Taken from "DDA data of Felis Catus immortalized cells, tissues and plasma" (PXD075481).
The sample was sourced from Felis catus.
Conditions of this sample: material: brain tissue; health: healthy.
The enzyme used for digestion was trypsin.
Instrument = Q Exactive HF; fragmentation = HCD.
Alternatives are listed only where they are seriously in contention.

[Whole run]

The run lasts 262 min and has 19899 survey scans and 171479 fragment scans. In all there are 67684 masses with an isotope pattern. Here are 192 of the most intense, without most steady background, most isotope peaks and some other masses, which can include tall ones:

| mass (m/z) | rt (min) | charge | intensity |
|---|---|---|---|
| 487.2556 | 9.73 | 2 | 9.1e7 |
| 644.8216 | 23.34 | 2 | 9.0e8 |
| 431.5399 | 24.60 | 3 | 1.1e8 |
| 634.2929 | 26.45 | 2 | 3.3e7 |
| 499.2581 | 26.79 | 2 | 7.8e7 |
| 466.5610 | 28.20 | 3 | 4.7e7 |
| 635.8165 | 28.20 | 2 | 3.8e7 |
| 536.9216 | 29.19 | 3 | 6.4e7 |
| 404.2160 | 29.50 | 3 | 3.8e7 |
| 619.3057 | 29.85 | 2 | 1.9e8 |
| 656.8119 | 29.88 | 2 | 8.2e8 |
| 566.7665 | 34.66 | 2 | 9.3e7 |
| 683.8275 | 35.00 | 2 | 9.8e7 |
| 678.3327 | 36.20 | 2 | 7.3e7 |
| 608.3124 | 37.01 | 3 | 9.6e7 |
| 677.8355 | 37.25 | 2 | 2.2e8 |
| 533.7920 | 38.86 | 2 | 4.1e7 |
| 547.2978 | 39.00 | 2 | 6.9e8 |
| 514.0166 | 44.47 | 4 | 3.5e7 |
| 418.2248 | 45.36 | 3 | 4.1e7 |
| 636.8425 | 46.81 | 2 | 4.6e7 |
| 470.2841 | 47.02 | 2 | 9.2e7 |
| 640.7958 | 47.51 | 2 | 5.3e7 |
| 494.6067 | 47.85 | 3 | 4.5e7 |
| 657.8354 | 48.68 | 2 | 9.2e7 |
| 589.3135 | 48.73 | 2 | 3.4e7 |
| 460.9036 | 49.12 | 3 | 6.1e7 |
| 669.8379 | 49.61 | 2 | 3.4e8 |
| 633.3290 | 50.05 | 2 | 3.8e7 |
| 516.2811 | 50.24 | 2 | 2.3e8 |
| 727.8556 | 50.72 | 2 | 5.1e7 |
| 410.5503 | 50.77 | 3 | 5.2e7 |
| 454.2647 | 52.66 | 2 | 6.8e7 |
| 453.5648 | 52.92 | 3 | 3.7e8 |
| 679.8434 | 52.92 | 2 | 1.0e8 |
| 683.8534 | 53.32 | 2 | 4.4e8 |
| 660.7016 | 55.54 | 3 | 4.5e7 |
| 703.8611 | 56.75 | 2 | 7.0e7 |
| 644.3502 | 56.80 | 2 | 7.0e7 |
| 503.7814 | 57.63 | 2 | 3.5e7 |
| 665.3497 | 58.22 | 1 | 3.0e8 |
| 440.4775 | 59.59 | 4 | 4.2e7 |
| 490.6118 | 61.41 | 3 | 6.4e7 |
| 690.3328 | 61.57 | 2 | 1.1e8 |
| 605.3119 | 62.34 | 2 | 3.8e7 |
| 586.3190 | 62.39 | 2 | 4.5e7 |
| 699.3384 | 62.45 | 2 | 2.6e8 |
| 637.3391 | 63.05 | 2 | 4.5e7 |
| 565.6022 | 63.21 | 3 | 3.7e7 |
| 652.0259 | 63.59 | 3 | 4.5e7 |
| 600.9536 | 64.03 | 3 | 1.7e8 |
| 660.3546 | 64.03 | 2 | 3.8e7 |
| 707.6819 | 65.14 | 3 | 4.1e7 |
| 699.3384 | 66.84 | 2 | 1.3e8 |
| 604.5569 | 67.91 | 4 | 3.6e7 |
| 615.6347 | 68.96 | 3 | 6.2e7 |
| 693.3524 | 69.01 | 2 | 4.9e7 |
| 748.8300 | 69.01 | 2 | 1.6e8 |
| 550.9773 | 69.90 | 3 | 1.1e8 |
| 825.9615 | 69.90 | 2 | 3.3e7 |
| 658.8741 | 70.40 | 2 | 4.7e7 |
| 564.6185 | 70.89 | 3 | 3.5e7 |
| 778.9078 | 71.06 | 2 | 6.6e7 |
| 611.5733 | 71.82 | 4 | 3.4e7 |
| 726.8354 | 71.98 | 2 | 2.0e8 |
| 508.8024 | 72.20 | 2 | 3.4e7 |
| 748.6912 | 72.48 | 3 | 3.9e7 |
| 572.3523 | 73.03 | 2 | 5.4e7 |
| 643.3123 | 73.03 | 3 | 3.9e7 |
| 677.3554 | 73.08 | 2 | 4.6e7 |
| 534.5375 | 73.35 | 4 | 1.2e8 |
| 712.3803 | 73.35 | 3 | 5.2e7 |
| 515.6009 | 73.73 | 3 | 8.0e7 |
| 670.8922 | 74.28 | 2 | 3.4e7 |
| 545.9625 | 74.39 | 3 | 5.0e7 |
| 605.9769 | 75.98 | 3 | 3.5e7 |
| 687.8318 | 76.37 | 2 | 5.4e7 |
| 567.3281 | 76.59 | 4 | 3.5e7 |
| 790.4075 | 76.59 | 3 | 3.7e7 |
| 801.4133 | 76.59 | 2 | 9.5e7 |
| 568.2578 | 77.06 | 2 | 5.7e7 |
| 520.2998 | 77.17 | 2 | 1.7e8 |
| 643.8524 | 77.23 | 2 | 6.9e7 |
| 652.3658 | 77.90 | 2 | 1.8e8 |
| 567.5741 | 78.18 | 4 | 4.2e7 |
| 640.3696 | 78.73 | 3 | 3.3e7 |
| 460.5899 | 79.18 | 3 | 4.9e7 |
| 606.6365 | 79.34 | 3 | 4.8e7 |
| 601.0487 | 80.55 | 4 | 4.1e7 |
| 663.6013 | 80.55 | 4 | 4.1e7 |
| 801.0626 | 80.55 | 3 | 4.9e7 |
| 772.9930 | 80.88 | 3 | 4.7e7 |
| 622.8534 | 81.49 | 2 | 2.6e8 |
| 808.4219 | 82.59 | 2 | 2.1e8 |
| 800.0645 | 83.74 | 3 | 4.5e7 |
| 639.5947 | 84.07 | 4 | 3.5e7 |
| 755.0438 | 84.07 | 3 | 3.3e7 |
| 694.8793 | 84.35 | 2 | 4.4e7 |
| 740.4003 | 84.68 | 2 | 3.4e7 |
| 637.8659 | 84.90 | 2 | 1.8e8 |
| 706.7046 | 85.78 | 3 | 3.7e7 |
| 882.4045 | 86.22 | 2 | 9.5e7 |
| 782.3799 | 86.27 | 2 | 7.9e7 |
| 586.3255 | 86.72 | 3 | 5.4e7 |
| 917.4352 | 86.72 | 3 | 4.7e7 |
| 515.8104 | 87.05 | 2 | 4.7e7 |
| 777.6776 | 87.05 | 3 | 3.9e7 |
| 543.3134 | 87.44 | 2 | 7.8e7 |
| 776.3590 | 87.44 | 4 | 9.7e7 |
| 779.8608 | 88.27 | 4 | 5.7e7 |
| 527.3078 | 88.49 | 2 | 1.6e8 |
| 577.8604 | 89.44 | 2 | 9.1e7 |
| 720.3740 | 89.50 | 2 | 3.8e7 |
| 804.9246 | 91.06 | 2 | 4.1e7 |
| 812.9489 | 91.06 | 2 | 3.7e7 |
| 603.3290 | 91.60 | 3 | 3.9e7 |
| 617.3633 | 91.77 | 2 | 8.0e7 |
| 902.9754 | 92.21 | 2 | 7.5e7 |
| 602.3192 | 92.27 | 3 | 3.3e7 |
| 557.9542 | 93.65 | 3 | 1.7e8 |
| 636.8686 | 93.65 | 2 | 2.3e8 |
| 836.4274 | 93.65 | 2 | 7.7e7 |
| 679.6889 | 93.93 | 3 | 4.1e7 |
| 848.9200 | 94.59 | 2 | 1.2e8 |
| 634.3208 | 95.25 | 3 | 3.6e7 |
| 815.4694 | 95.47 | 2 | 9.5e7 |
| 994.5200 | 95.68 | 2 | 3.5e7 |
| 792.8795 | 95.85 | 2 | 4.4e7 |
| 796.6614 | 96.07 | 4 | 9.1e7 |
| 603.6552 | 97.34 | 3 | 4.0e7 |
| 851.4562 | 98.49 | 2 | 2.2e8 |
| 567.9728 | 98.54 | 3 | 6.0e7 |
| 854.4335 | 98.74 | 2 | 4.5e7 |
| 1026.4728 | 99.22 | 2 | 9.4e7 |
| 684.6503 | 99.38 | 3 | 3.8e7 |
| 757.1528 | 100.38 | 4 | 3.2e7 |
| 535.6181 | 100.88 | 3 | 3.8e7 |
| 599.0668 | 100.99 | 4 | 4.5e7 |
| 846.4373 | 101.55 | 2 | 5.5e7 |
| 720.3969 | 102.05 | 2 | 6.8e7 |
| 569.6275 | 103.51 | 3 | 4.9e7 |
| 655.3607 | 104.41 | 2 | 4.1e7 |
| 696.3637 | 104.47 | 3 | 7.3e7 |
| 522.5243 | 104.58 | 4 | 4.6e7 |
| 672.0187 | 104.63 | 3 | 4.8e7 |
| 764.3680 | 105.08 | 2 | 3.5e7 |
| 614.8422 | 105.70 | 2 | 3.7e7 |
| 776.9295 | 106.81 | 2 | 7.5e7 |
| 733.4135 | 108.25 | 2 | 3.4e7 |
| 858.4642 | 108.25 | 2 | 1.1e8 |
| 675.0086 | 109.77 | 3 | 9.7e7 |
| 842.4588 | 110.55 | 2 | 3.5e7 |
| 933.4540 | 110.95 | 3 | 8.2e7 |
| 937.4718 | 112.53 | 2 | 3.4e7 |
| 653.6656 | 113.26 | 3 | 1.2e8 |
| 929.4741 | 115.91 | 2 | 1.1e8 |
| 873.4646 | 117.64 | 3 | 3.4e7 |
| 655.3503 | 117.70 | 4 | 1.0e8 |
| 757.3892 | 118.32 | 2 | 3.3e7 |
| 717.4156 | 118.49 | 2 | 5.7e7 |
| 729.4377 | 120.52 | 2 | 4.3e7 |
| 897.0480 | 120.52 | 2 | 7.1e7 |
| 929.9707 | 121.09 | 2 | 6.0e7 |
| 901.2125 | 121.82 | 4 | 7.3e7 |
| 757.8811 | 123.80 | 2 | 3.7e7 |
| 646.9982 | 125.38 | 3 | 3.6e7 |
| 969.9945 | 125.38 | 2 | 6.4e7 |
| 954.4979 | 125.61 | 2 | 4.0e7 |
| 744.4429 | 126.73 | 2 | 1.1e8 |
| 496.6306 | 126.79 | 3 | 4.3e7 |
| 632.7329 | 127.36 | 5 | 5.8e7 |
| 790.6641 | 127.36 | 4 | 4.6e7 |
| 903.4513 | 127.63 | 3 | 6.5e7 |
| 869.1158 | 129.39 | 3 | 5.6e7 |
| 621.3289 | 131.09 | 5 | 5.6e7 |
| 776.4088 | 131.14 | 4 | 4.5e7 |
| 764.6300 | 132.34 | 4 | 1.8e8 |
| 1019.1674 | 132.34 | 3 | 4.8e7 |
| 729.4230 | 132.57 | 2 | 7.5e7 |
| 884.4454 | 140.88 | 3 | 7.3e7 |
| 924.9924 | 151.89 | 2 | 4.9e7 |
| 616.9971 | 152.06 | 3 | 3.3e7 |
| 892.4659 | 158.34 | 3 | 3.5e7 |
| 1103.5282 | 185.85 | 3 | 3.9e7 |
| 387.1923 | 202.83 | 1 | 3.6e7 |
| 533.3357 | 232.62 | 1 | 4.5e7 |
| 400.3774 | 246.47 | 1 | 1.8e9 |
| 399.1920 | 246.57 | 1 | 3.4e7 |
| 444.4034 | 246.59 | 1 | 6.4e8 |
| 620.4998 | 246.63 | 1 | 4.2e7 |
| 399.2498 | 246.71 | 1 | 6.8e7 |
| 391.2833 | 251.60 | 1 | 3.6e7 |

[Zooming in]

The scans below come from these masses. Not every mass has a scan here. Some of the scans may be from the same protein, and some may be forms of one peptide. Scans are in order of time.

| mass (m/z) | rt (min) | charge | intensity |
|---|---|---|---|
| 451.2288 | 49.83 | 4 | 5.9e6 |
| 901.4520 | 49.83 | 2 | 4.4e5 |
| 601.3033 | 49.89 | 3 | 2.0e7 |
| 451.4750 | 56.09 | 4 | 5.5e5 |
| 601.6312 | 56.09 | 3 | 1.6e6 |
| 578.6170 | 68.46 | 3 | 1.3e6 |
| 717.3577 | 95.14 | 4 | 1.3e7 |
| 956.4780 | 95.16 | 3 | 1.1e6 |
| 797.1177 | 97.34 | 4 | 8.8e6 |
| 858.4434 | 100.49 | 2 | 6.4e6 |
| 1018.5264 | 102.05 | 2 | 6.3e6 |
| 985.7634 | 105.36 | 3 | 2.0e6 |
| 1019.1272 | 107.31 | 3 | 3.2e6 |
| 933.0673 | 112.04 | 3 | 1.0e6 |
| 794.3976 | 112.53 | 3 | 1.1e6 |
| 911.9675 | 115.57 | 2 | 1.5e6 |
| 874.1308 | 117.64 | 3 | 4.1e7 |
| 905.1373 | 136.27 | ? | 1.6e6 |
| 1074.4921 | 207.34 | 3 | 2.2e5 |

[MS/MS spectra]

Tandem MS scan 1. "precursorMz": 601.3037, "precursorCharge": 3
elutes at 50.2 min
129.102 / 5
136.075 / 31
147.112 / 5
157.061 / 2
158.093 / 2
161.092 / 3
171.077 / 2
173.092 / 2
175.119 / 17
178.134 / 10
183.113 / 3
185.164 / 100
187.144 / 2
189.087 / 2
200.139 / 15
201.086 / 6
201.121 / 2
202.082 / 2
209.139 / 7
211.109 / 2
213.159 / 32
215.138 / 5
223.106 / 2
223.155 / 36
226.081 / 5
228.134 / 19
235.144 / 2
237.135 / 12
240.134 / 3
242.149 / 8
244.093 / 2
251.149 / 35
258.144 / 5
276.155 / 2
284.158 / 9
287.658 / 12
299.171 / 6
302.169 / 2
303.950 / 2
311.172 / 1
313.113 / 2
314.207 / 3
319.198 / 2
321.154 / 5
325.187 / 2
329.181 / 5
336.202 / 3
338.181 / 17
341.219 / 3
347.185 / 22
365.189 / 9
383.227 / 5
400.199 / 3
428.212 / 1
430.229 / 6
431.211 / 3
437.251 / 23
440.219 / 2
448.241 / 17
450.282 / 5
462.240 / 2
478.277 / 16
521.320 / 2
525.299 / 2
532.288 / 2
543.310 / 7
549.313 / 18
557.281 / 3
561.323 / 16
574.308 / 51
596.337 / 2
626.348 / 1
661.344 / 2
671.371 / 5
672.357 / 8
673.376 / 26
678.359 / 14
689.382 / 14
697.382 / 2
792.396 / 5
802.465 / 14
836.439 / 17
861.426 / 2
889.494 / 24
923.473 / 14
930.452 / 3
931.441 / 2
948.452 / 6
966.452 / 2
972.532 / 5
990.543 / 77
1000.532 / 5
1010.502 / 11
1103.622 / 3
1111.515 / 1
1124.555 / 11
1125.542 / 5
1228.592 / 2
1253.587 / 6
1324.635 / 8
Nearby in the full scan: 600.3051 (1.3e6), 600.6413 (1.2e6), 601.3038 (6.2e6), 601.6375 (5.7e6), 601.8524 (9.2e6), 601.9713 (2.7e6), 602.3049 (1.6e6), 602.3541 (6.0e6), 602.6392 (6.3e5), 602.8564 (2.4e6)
Suggested sequence: HLNLAENSSYVHVYR (0.99)
Protein: Protein kinase C and casein kinase substrate in neurons protein 1 (PACSIN1, A0ABI8A013)
Annotated peaks:
  136.075 imm(Y)
  158.093 y1-NH3
  173.092 internal AE-CO
  175.119 y1
  200.139 internal LN-CO
  201.086 internal AE
  202.082 internal NS
  209.139 internal VH-CO
  223.155 a2
  226.081 internal EN-H2O
  228.134 internal LN
  237.135 internal VH
  244.093 internal EN
  251.149 b2
  287.658 y4++
  299.171 internal NLA
  321.154 y2-NH3
  336.202 internal VHV
  338.181 y2
  341.219 internal LNL
  347.185 b3-H2O
  365.189 b3
  400.199 internal YVH
  428.212 internal NLAE
  431.211 b8-H2O++
  437.251 y3
  440.219 b8++
  450.282 a4
  462.240 y7++
  478.277 b4
  521.320 a5
  532.288 b5-NH3
  549.313 b5
  557.281 y4-NH3
  574.308 y4
  673.376 y5
  678.359 b6
  792.396 b7
  836.439 y6
  861.426 b8-H2O
  923.473 y7
  948.452 b9-H2O
  1010.502 y8
  1111.515 b10-H2O
  1124.555 y9
  1228.592 b11
  1253.587 y10
  1324.635 y11

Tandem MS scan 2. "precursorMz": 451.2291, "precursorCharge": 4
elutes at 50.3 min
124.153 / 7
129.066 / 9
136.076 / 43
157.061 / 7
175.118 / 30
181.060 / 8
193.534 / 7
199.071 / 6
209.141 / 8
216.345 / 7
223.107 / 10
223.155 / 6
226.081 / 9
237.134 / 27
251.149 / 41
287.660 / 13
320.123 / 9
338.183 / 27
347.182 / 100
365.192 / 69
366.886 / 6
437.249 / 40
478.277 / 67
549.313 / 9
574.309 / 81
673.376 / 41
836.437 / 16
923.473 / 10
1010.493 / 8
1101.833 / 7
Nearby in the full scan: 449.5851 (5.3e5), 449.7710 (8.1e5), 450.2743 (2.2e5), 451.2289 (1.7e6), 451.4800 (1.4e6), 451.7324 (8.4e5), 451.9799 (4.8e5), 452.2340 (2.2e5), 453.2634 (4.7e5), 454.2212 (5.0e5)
Same neutral mass as scan 1, at another charge and at about the same time. Recurring here: that scan's y2, y3, y4, y4++, y5, y6, y7 and y8.
Suggested sequence: HLNLAENSSYVHVYR (0.99)
Protein: Protein kinase C and casein kinase substrate in neurons protein 1 (PACSIN1, A0ABI8A013)
Annotated peaks:
  136.076 imm(Y)
  175.118 y1
  209.141 internal VH-CO
  223.155 a2
  237.134 internal VH
  251.149 b2
  287.660 y4++
  338.183 y2
  347.182 b3-H2O
  365.192 b3
  437.249 y3
  478.277 b4
  549.313 b5
  574.309 y4
  673.376 y5
  836.437 y6
  923.473 y7
  1010.493 y8

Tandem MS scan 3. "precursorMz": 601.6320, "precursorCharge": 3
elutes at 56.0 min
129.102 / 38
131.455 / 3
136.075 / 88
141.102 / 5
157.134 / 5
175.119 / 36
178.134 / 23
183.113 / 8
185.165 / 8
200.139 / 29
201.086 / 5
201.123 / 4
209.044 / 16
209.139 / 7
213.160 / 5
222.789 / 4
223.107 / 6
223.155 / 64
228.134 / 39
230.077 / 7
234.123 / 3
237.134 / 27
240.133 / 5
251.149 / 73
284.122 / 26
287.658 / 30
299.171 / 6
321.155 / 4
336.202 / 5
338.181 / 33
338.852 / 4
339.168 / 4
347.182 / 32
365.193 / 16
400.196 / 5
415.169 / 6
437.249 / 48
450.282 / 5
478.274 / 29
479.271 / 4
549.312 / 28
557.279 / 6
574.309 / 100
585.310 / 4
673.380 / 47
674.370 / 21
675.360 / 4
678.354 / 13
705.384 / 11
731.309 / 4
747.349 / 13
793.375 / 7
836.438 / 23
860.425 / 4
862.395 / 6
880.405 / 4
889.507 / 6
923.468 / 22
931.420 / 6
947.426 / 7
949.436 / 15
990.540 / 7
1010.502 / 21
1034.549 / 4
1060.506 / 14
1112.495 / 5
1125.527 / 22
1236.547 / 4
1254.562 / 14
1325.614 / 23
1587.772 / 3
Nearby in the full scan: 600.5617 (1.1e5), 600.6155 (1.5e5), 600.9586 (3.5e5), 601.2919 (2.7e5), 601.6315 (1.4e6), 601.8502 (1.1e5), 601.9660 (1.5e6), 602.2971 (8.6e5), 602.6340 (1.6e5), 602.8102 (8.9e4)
Against scan 1, the neutral mass is about 0.98 Da heavier. Shared peaks include scan 1's y2, y3, y4, y4++, y5, y6, y7 and y8. Moved by the same mass: scan 1's b7 to 793.375, y9 to 1125.527, y10 to 1254.562, y11 to 1325.614.
Suggested sequence: HLNLAEN[+0.9840]SSYVHVYR (0.99)
Protein: Protein kinase C and casein kinase substrate in neurons protein 1 (PACSIN1, A0ABI8A013)
Annotated peaks:
  136.075 imm(Y)
  175.119 y1
  200.139 internal LN-CO
  201.086 internal AE
  209.139 internal VH-CO
  223.155 a2
  228.134 internal LN
  237.134 internal VH
  251.149 b2
  287.658 y4++
  299.171 internal NLA
  321.155 y2-NH3
  336.202 internal VHV
  338.181 y2
  347.182 b3-H2O
  365.193 b3
  400.196 internal YVH
  437.249 y3
  450.282 a4
  478.274 b4
  549.312 b5
  557.279 y4-NH3
  574.309 y4
  673.380 y5
  678.354 b6
  793.375 b7
  836.438 y6
  862.395 b8-H2O
  880.405 b8
  923.468 y7
  949.436 b9-H2O
  1010.502 y8
  1112.495 b10-H2O
  1125.527 y9
  1236.547 y10-H2O
  1254.562 y10
  1325.614 y11

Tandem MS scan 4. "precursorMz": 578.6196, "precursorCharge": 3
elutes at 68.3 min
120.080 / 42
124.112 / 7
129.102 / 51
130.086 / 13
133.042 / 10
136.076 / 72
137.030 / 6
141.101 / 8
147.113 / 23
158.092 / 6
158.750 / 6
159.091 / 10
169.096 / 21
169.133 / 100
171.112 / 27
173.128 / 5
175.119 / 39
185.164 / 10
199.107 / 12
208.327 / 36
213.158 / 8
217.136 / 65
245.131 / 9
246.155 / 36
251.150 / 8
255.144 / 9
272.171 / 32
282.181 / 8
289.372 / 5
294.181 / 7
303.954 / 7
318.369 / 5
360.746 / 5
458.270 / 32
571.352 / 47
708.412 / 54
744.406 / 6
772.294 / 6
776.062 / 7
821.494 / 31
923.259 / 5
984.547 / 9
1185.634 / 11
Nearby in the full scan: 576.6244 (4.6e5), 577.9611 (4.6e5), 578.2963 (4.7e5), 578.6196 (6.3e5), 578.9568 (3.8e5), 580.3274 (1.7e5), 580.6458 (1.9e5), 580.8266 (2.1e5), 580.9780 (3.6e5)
Suggested sequence: IMGSC[+57.0215]SNYLHLSVPR (0.99)
Protein: Complement C3 (C3, A0ABI8ASK7)
Annotated peaks:
  133.042 imm(C(cam))
  136.076 imm(Y)
  158.092 y1-NH3
  175.119 y1
  217.136 a2
  245.131 b2
  251.150 internal LH
  255.144 y2-NH3
  272.171 y2
  458.270 y4
  571.352 y5
  708.412 y6
  821.494 y7
  1185.634 y10

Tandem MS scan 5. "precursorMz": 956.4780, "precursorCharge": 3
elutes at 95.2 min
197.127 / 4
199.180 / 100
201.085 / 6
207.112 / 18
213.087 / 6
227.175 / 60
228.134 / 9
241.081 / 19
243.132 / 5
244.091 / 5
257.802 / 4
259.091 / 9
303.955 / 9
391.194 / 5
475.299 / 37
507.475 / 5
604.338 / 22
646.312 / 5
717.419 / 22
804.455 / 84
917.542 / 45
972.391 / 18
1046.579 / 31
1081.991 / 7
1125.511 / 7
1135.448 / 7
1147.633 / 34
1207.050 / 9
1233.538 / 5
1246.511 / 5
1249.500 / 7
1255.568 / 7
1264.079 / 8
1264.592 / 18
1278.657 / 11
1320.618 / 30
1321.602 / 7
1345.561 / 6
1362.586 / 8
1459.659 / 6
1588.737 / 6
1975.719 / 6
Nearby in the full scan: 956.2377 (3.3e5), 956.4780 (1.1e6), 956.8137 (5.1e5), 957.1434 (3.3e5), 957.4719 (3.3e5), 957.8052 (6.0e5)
Suggested sequence: LILNYSPRDEEEEMTEISLEATKR via the M+1 peak (0.99)
Protein: Tenascin R (TNR, A0ABI7WG18)
Annotated peaks:
  199.180 a2
  201.085 internal EA
  227.175 b2
  228.134 internal LN
  241.081 internal EE-H2O
  243.132 internal EI
  259.091 internal EE
  391.194 internal LNY
  475.299 y4
  604.338 y5
  717.419 y6
  804.455 y7
  917.542 y8
  1046.579 y9
  1125.511 y19++
  1147.633 y10
  1207.050 y20++
  1255.568 y21-NH3++
  1264.079 y21++
  1278.657 y11
  1320.618 y22++
  1588.737 b13

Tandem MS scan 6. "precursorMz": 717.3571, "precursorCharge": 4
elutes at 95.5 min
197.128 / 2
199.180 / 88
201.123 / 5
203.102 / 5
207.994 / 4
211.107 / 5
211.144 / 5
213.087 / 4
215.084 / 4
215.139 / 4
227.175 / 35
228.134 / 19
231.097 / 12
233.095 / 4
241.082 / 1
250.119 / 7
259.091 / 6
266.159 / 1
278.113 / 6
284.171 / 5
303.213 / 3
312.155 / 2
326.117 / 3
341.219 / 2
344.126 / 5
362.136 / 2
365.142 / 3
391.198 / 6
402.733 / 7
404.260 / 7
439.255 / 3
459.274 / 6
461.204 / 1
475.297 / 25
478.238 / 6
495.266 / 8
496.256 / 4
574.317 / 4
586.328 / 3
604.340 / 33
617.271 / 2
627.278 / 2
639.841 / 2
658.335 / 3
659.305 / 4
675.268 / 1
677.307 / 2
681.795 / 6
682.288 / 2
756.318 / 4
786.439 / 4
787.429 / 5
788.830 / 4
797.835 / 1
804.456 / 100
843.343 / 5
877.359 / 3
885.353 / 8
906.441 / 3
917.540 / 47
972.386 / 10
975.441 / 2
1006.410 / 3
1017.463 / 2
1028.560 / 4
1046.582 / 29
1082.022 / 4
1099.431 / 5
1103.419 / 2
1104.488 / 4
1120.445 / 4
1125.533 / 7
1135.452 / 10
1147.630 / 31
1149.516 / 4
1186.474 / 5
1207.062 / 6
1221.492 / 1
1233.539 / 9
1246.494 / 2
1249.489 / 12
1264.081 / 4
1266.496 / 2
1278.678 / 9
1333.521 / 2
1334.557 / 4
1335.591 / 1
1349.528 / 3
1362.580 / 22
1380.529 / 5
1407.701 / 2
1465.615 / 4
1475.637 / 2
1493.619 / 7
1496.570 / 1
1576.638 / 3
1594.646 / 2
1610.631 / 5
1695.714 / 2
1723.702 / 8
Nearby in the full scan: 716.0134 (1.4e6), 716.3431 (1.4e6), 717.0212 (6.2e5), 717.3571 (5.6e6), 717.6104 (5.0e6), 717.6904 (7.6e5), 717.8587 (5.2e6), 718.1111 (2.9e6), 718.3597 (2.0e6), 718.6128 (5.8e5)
Suggested sequence: LILNYSPRDEEEEMTEISLEATKR (0.99)
Protein: Tenascin R (TNR, A0ABI7WG18)
Annotated peaks:
  199.180 a2
  201.123 internal IS
  203.102 internal TE-CO
  213.087 internal TE-H2O
  215.084 internal MT-H2O
  227.175 b2
  228.134 internal LN
  231.097 internal TE
  233.095 internal MT
  241.082 internal EE-H2O
  250.119 internal NY-CO
  259.091 internal EE
  278.113 internal NY
  303.213 y2
  341.219 internal ILN
  344.126 internal EMT-H2O
  362.136 internal EMT
  365.142 internal NYS
  391.198 internal LNY
  402.733 y7++
  404.260 y3
  459.274 y8++
  475.297 y4
  574.317 y10++
  586.328 y5-H2O
  604.340 y5
  639.841 y11++
  756.318 internal PRDEEE
  786.439 y7-H2O
  787.429 y7-NH3
  804.456 y7
  917.540 y8
  975.441 b16++
  1046.582 y9
  1082.022 y18++
  1125.533 y19++
  1147.630 y10
  1207.062 y20++
  1264.081 y21++
  1278.678 y11
  1407.701 y12

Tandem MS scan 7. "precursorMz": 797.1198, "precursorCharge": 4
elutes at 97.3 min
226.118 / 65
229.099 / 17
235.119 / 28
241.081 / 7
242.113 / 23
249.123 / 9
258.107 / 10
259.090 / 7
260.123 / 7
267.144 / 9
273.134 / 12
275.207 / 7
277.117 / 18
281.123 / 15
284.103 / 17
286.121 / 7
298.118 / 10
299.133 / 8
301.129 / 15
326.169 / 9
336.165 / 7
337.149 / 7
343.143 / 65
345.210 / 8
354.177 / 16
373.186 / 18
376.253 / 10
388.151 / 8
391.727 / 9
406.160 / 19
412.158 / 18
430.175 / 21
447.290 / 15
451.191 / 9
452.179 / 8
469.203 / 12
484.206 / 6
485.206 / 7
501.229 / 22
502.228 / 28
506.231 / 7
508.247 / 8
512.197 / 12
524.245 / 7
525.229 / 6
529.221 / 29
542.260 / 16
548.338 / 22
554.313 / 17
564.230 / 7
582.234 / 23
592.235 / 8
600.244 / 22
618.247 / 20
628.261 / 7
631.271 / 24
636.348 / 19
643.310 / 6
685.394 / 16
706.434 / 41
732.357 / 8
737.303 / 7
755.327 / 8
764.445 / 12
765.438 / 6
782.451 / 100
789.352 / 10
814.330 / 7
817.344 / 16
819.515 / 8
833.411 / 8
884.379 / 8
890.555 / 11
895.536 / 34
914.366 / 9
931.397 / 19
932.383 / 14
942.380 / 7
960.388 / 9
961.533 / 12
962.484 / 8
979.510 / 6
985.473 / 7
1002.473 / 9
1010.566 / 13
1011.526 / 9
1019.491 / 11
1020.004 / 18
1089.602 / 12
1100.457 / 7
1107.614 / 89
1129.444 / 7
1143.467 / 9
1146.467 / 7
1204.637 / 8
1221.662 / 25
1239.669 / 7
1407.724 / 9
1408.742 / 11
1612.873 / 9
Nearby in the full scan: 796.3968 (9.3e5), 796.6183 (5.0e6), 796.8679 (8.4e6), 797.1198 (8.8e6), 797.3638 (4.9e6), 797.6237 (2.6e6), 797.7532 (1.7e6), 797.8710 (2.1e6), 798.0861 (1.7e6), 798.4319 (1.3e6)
Suggested sequence: STSGPGMPMNWPQFEEWNPDLPHTATKK via the M+2 peak (0.80); else STSGPGMPMNWPQ[+0.9840]FEEWNPDLPHTATKK via the M+1 peak (0.20)
A deamidated peptide is hard to tell from a heavier isotope of the unmodified one.
Protein: Protein kinase C and casein kinase substrate in neurons protein 1 (PACSIN1, A0ABI8A013)
Annotated peaks (first sequence):
  242.113 internal SGP
  258.107 b3-H2O
  275.207 y2
  286.121 internal PGM
  299.133 internal SGPG
  326.169 internal PDL
  336.165 internal PHT
  343.143 internal PMN
  373.186 internal PQF
  376.253 y3
  388.151 internal FEE-H2O
  391.727 y7++
  406.160 internal FEE
  447.290 y4
  469.203 b6-H2O
  502.228 internal PQFE
  508.247 internal PHTAT
  529.221 internal PMNW
  548.338 y5
  554.313 y10++
  592.235 internal FEEW
  600.244 b7-H2O
  618.247 b7
  631.271 internal PQFEE
  636.348 internal PHTATK
  685.394 y6
  764.445 y7-H2O
  782.451 y7
  817.344 internal PQFEEW
  833.411 y14++
  895.536 y8
  942.380 b10-H2O
  960.388 b10
  1010.566 y9
  1019.491 y17++
  1089.602 y10-H2O
  1107.614 y10
  1129.444 b11-NH3
  1146.467 b11
  1204.637 y11-NH3
  1221.662 y11
  1407.724 y12

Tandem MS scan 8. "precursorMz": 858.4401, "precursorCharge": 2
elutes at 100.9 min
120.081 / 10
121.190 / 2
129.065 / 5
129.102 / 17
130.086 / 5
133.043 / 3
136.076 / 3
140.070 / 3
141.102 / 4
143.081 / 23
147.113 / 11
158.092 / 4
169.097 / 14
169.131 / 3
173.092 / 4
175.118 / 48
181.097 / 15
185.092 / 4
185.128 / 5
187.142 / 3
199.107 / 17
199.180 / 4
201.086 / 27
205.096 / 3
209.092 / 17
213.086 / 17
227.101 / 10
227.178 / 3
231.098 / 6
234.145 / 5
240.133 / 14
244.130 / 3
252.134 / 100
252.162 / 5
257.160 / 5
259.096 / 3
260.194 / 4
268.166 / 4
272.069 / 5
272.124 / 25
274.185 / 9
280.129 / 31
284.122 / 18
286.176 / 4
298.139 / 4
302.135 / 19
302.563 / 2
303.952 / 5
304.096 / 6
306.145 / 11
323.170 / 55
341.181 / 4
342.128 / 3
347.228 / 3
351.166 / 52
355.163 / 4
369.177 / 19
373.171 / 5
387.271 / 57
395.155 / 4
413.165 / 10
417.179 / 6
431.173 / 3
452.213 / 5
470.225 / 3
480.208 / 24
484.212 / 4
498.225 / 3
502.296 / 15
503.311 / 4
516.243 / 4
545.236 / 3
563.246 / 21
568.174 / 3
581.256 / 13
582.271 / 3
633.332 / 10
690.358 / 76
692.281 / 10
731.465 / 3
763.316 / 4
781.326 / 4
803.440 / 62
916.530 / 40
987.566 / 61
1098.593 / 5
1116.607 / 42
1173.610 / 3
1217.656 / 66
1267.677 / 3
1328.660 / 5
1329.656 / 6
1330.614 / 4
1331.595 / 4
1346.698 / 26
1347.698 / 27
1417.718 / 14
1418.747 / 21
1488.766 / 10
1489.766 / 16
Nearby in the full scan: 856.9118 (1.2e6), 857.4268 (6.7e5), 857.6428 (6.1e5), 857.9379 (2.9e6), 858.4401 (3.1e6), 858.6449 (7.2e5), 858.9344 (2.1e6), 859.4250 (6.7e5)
Suggested sequence: not identified

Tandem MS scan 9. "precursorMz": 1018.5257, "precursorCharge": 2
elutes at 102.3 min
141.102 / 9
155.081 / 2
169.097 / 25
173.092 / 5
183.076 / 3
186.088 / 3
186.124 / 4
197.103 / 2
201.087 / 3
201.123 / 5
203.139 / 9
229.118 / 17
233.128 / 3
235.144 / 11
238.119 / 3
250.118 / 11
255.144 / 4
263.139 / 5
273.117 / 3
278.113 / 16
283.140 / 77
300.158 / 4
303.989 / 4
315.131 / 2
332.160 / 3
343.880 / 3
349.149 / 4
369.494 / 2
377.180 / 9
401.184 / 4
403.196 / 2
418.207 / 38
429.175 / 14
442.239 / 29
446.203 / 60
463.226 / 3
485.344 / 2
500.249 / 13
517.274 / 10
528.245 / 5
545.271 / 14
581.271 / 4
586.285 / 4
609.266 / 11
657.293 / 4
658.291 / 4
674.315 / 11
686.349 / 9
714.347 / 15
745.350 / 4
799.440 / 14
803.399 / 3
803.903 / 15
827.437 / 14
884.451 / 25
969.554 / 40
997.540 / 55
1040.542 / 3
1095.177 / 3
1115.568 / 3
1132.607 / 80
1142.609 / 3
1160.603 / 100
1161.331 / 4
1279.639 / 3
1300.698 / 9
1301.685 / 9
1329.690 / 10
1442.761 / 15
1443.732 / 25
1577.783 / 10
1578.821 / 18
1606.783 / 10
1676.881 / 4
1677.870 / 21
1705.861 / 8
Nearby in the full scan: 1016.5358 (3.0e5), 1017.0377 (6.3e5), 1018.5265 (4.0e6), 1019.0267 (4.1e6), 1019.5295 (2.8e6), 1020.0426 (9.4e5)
Suggested sequence: GRLDSGQLGLYPANYVEAI (0.99)
Protein: Protein kinase C and casein kinase substrate in neurons protein 1 (PACSIN1, A0ABI8A013)
Annotated peaks:
  197.103 b2-NH3
  203.139 y2
  273.117 internal SGQ
  283.140 internal PAN
  332.160 internal YPA
  349.149 internal ANY
  377.180 internal NYV
  442.239 b4
  446.203 internal YPAN
  545.271 internal PANYV
  586.285 b6
  674.315 internal PANYVE
  714.347 b7
  799.440 a8
  803.399 b15++
  827.437 b8
  884.451 b9
  997.540 b10
  1132.607 a11
  1142.609 b11-H2O
  1160.603 b11
  1442.761 b14
  1577.783 y15-NH3

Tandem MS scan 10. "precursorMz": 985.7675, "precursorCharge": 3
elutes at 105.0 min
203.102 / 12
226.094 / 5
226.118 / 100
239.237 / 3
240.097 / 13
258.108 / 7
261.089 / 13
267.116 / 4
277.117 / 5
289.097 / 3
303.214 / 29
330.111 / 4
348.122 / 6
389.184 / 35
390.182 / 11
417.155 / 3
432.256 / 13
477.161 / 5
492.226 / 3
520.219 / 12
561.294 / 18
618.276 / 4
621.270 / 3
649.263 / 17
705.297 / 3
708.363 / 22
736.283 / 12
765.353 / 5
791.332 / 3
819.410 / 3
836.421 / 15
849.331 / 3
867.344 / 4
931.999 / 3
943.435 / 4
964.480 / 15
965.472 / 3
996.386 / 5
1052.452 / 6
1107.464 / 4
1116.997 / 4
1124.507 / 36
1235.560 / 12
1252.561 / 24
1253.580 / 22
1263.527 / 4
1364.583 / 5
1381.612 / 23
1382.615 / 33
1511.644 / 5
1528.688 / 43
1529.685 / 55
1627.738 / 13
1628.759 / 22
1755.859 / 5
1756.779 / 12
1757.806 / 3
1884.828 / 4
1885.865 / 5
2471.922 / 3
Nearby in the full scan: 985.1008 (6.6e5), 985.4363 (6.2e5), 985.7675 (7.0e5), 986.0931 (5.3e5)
Suggested sequence: TTPQYMESMEQVFEQC[+57.0215]QQFEEKR via the M+2 peak (0.85); else TTPQYMESMEQ[+0.9840]VFEQC[+57.0215]QQFEEKR via the M+1 peak (0.10)
A deamidated peptide is hard to tell from a heavier isotope of the unmodified one.
Protein: Protein kinase C and casein kinase substrate in neurons protein 1 (PACSIN1, A0ABI8A013)
Annotated peaks (first sequence):
  203.102 b2
  303.214 y2
  330.111 internal MES-H2O
  348.122 internal MES
  417.155 internal QC[+57.0215]Q
  432.256 y3
  477.161 internal ESME
  520.219 internal PQYM
  561.294 y4
  618.276 y9-NH3++
  649.263 internal PQYME
  705.297 b6-NH3
  708.363 y5
  819.410 y6-NH3
  836.421 y6
  964.480 y7
  1107.464 y17-H2O++
  1124.507 y8
  1235.560 y9-NH3
  1252.561 y9
  1263.527 y19++
  1364.583 y10-NH3
  1381.612 y10
  1382.615 y10 M+1
  1511.644 y11-NH3
  1528.688 y11
  1529.685 y11 M+1
  1627.738 y12
  1884.828 y14

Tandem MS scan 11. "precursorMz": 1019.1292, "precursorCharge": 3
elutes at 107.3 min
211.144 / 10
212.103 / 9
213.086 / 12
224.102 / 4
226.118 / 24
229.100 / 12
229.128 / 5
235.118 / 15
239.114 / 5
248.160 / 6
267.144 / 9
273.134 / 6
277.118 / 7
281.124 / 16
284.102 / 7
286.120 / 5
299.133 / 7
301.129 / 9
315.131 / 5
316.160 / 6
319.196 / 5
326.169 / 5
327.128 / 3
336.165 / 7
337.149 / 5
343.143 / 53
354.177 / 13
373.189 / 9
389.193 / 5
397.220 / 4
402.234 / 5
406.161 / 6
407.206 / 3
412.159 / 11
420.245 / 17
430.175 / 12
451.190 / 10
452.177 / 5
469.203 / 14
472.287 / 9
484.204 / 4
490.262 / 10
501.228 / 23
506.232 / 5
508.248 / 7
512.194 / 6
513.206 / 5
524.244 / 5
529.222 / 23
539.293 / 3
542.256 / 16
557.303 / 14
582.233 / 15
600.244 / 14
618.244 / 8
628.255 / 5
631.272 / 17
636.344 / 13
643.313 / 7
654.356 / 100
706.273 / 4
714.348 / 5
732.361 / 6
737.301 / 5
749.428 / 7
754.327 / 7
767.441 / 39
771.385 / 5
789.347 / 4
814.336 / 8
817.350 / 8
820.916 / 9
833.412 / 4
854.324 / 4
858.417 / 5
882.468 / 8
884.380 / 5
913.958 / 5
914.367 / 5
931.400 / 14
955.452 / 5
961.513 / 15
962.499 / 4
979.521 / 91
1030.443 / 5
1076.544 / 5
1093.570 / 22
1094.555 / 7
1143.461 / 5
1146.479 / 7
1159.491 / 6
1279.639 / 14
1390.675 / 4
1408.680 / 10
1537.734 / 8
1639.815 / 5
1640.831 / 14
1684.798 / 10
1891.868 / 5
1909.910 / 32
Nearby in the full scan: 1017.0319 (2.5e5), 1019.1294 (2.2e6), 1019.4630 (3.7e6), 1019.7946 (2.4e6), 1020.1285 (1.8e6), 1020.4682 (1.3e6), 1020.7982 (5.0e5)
Suggested sequence: STSGPGMPMNWPQFEEWNPDLPHTATK (0.99)
Protein: Protein kinase C and casein kinase substrate in neurons protein 1 (PACSIN1, A0ABI8A013)
Annotated peaks:
  211.144 internal LP
  212.103 internal NP
  213.086 internal PD
  226.118 internal PQ
  229.100 internal MP
  235.118 internal PH
  239.114 internal HT
  248.160 y2
  273.134 internal NW-CO
  277.118 internal FE
  286.120 internal PGM
  299.133 internal SGPG
  301.129 internal NW
  315.131 b4-H2O
  319.196 y3
  326.169 internal PDL
  327.128 internal NPD
  336.165 internal PHT
  343.143 internal PMN
  373.189 internal PQF
  402.234 y4-H2O
  406.161 internal FEE
  407.206 internal PHTA
  420.245 y4
  469.203 b6-H2O
  490.262 y9++
  508.248 internal PHTAT
  513.206 internal WNPD
  529.222 internal PMNW
  539.293 y5-H2O
  557.303 y5
  600.244 b7-H2O
  618.244 b7
  628.255 internal PGMPMN
  631.272 internal PQFEE
  636.344 y6-H2O
  654.356 y6
  749.428 y7-H2O
  767.441 y7
  817.350 internal PQFEEW
  882.468 y8
  955.452 y16++
  961.513 y9-H2O
  962.499 y9-NH3
  979.521 y9
  1076.544 y10-NH3
  1093.570 y10
  1146.479 b11
  1279.639 y11
  1390.675 y12-H2O
  1408.680 y12
  1537.734 y13
  1684.798 y14
  1891.868 y16-H2O
  1909.910 y16

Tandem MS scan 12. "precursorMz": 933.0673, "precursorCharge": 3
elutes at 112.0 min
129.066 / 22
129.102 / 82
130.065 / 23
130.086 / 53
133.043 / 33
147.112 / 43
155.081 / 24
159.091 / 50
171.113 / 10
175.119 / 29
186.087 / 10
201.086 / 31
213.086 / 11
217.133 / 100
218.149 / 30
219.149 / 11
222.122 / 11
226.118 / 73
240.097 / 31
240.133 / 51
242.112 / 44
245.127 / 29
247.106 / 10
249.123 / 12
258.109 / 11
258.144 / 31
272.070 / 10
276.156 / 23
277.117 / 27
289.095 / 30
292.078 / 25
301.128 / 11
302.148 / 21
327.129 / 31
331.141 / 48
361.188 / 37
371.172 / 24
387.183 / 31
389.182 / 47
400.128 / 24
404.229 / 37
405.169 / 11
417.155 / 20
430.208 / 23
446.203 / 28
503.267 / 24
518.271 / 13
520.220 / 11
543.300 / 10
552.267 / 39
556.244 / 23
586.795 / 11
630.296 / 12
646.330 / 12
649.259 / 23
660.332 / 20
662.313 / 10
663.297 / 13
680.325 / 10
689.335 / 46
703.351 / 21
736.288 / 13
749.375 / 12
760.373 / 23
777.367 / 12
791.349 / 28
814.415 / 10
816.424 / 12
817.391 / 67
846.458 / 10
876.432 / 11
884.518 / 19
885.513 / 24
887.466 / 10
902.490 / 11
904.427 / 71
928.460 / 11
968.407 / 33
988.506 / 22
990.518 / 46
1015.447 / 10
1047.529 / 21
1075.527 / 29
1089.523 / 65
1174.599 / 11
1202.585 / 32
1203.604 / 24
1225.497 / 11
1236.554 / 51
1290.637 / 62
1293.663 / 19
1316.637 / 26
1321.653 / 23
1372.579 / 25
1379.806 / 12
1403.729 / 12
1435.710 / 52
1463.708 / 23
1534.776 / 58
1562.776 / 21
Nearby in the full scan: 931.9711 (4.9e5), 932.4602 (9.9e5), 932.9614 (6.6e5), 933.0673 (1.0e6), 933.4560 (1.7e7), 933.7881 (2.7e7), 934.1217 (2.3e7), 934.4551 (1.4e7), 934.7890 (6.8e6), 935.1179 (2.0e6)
Suggested sequence: TTPQYMESMEQVFEQC[+57.0215]QQFEEK (0.90)
Protein: Protein kinase C and casein kinase substrate in neurons protein 1 (PACSIN1, A0ABI8A013)
Annotated peaks:
  129.102 y1-H2O
  130.086 y1-NH3
  133.043 imm(C(cam))
  147.112 y1
  258.144 y2-H2O
  276.156 y2
  387.183 y3-H2O
  552.267 y4
  662.313 y5-H2O
  663.297 y5-NH3
  680.325 y5
  791.349 y6-NH3
  968.407 y7
  1225.497 y9
  1372.579 y10
Looks chimeric with: SGPFGQIFRPDNFVFGQSGAGNNWAK [z=3] - y2 218.149, b3 242.112, b4 389.182, y3 404.229, b5 446.203, y4 518.271, y6 689.335, y7 760.373, y8 817.391, y9 904.427, b9 990.518, b11 1202.585, b12 1316.637, b13 1463.708, b14 1562.776

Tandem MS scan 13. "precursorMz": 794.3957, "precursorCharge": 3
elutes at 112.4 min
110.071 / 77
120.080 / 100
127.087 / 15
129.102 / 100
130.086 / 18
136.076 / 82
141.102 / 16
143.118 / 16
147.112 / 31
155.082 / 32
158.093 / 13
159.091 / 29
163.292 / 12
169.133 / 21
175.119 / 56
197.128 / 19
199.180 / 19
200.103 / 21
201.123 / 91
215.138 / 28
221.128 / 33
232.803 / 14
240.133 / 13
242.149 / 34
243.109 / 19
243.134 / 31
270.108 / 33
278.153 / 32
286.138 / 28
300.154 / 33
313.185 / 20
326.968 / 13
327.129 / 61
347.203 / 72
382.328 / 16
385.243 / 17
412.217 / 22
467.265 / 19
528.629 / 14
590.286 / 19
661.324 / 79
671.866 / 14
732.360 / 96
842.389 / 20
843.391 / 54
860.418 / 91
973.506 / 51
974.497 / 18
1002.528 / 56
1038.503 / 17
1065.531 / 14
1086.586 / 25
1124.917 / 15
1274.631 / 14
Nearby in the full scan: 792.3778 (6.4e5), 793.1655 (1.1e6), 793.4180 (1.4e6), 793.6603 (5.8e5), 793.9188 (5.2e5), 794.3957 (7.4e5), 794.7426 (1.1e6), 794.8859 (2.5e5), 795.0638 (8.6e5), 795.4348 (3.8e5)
Suggested sequence: LEGLSESTDYTVLLQAAQDTAR (0.90)
Protein: Tenascin R (TNR, A0ABI7WG18)
Annotated peaks:
  136.076 imm(Y)
  158.093 y1-NH3
  175.119 y1
  215.138 a2
  243.134 b2
  300.154 b3
  313.185 internal LQA
  347.203 y3
  590.286 y5
  661.324 y6
  732.360 y7
  843.391 y8-NH3
  860.418 y8
  973.506 y9
  1086.586 y10

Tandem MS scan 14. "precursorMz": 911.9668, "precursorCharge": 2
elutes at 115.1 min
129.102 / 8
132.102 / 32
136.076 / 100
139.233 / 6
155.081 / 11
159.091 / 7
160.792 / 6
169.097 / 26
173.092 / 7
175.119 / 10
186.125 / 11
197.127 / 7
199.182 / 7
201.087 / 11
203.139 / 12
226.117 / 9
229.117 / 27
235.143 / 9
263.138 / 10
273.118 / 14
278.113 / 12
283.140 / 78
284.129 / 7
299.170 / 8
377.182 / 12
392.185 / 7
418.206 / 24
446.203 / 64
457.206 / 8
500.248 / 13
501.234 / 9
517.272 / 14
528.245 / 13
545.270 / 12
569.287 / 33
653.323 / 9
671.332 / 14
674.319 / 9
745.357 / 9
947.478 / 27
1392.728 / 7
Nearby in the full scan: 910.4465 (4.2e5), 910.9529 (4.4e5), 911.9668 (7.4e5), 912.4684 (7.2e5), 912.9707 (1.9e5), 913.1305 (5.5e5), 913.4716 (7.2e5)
Against scan 9, the neutral mass is about 213.12 Da lighter. The peaks in common include that scan's y2. Shifted by that mass: scan 9's b4 to 229.117 (b2 here), b7 to 501.234 (b5 here), b9 to 671.332 (b7 here), b11 to 947.478 (b9 here).
Suggested sequence: LDSGQLGLYPANYVEAI (0.90)
Protein: Protein kinase C and casein kinase substrate in neurons protein 1 (PACSIN1, A0ABI8A013)
Annotated peaks:
  132.102 y1
  136.076 imm(Y)
  203.139 y2
  229.117 b2
  273.118 internal SGQ
  283.140 internal PAN
  299.170 internal GQL
  377.182 internal NYV
  446.203 internal YPAN
  501.234 b5
  545.270 internal PANYV
  653.323 b7-H2O
  671.332 b7
  947.478 b9

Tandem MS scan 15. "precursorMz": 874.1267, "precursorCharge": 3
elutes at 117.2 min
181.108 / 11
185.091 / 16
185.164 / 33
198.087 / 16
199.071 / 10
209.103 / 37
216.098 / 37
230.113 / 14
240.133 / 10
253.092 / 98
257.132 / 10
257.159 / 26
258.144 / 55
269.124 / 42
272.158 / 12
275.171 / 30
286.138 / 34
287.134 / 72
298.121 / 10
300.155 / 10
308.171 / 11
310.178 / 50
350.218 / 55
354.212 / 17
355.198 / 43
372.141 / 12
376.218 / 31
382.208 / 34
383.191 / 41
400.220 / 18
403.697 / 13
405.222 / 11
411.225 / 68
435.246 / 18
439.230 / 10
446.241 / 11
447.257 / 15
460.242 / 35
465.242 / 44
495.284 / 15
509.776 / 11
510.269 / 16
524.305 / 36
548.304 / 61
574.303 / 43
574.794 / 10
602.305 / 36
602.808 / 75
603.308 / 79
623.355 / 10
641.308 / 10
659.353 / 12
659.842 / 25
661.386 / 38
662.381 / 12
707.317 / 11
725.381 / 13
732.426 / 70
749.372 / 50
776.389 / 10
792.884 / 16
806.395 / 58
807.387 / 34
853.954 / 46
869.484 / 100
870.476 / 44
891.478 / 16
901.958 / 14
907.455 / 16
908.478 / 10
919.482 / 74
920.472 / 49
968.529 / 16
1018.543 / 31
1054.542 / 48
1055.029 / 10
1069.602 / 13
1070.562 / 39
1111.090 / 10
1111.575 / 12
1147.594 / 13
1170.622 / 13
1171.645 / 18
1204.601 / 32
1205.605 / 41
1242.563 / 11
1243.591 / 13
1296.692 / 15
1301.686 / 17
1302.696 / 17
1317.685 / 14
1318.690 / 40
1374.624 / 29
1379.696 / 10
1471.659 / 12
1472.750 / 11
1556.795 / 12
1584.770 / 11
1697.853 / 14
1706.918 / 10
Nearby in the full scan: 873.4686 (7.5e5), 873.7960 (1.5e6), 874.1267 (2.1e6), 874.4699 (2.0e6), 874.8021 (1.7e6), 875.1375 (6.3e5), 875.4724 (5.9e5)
Suggested sequence: QSALISWQPPRAEIENYILTYK (0.90)
Protein: Tenascin R (TNR, A0ABI7WG18)
Annotated peaks:
  198.087 b2-H2O
  199.071 b2-NH3
  216.098 b2
  269.124 b3-H2O
  287.134 b3
  310.178 y2
  382.208 b4-H2O
  383.191 b4-NH3
  400.220 b4
  411.225 y3
  495.284 b5-H2O
  524.305 y4
  659.353 b12-H2O++
  659.842 b12-NH3++
  853.954 b15++
  901.958 b16-H2O++
  1054.542 y17++
  1111.090 y18++
  1147.594 b20-NH3++
  1317.685 b12-H2O
  1318.690 b12-NH3
  1706.918 b15

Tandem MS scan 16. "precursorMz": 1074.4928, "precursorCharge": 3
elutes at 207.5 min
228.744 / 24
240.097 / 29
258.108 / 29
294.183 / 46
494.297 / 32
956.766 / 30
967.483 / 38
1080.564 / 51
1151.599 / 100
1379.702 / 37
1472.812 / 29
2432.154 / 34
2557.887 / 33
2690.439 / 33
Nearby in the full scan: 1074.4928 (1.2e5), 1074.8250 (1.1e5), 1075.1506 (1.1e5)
Suggested sequence: EQSQMDAYTSDEQESLEVAIQCLETVFK (0.90)
Protein: SGTA homodimerisation domain-containing protein (SGTB, A0ABI7ZKG2)
Annotated peaks:
  240.097 b2-H2O
  258.108 b2
  294.183 y2
  494.297 y4
  967.483 y8
  1080.564 y9
  1151.599 y10
  1379.702 y12
  2432.154 y21

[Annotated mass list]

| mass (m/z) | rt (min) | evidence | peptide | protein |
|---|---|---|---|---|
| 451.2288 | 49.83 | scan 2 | HLNLAENSSYVHVYR | PACSIN1 |
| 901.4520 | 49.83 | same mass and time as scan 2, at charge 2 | HLNLAENSSYVHVYR | PACSIN1 |
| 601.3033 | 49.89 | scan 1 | HLNLAENSSYVHVYR | PACSIN1 |
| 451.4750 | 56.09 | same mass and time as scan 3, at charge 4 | HLNLAEN[+0.9840]SSYVHVYR | PACSIN1 |
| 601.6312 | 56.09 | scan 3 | HLNLAEN[+0.9840]SSYVHVYR | PACSIN1 |
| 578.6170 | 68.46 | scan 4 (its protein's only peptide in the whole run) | IMGSC[+57.0215]SNYLHLSVPR | Complement C3 (A0ABI8ASK7) (rests on one peptide) |
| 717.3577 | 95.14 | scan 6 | LILNYSPRDEEEEMTEISLEATKR | TNR |
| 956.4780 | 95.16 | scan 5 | LILNYSPRDEEEEMTEISLEATKR via the M+1 peak | TNR |
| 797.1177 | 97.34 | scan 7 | STSGPGMPMNWPQFEEWNPDLPHTATKK via the M+2 peak (uncertain) | PACSIN1 |
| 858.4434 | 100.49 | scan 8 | unassigned | - |
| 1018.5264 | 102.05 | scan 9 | GRLDSGQLGLYPANYVEAI | PACSIN1 |
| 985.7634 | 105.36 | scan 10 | TTPQYMESMEQVFEQC[+57.0215]QQFEEKR via the M+2 peak | PACSIN1 |
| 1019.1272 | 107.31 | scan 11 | STSGPGMPMNWPQFEEWNPDLPHTATK | PACSIN1 |
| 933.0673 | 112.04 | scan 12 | TTPQYMESMEQVFEQC[+57.0215]QQFEEK | PACSIN1 |
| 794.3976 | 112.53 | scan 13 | LEGLSESTDYTVLLQAAQDTAR | TNR |
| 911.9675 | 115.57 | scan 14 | LDSGQLGLYPANYVEAI | PACSIN1 |
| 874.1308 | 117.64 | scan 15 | QSALISWQPPRAEIENYILTYK | TNR |
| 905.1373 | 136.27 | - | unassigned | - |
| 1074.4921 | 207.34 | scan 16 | EQSQMDAYTSDEQESLEVAIQCLETVFK | SGTB |

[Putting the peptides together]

- Scans 1, 2, 3, 7, 9, 10, 11, 12 and 14: 7 peptides of Protein kinase C and casein kinase substrate in neurons protein 1 (PACSIN1, A0ABI8A013). These scans cover residues 219-241, 255-269, 289-316 and 426-444 of its 444 residues.
- Scans 5, 6, 13 and 15: 3 peptides of Tenascin R (TNR, A0ABI7WG18). These scans cover residues 804-827, 1055-1076 and 1096-1117 of its 1358 residues.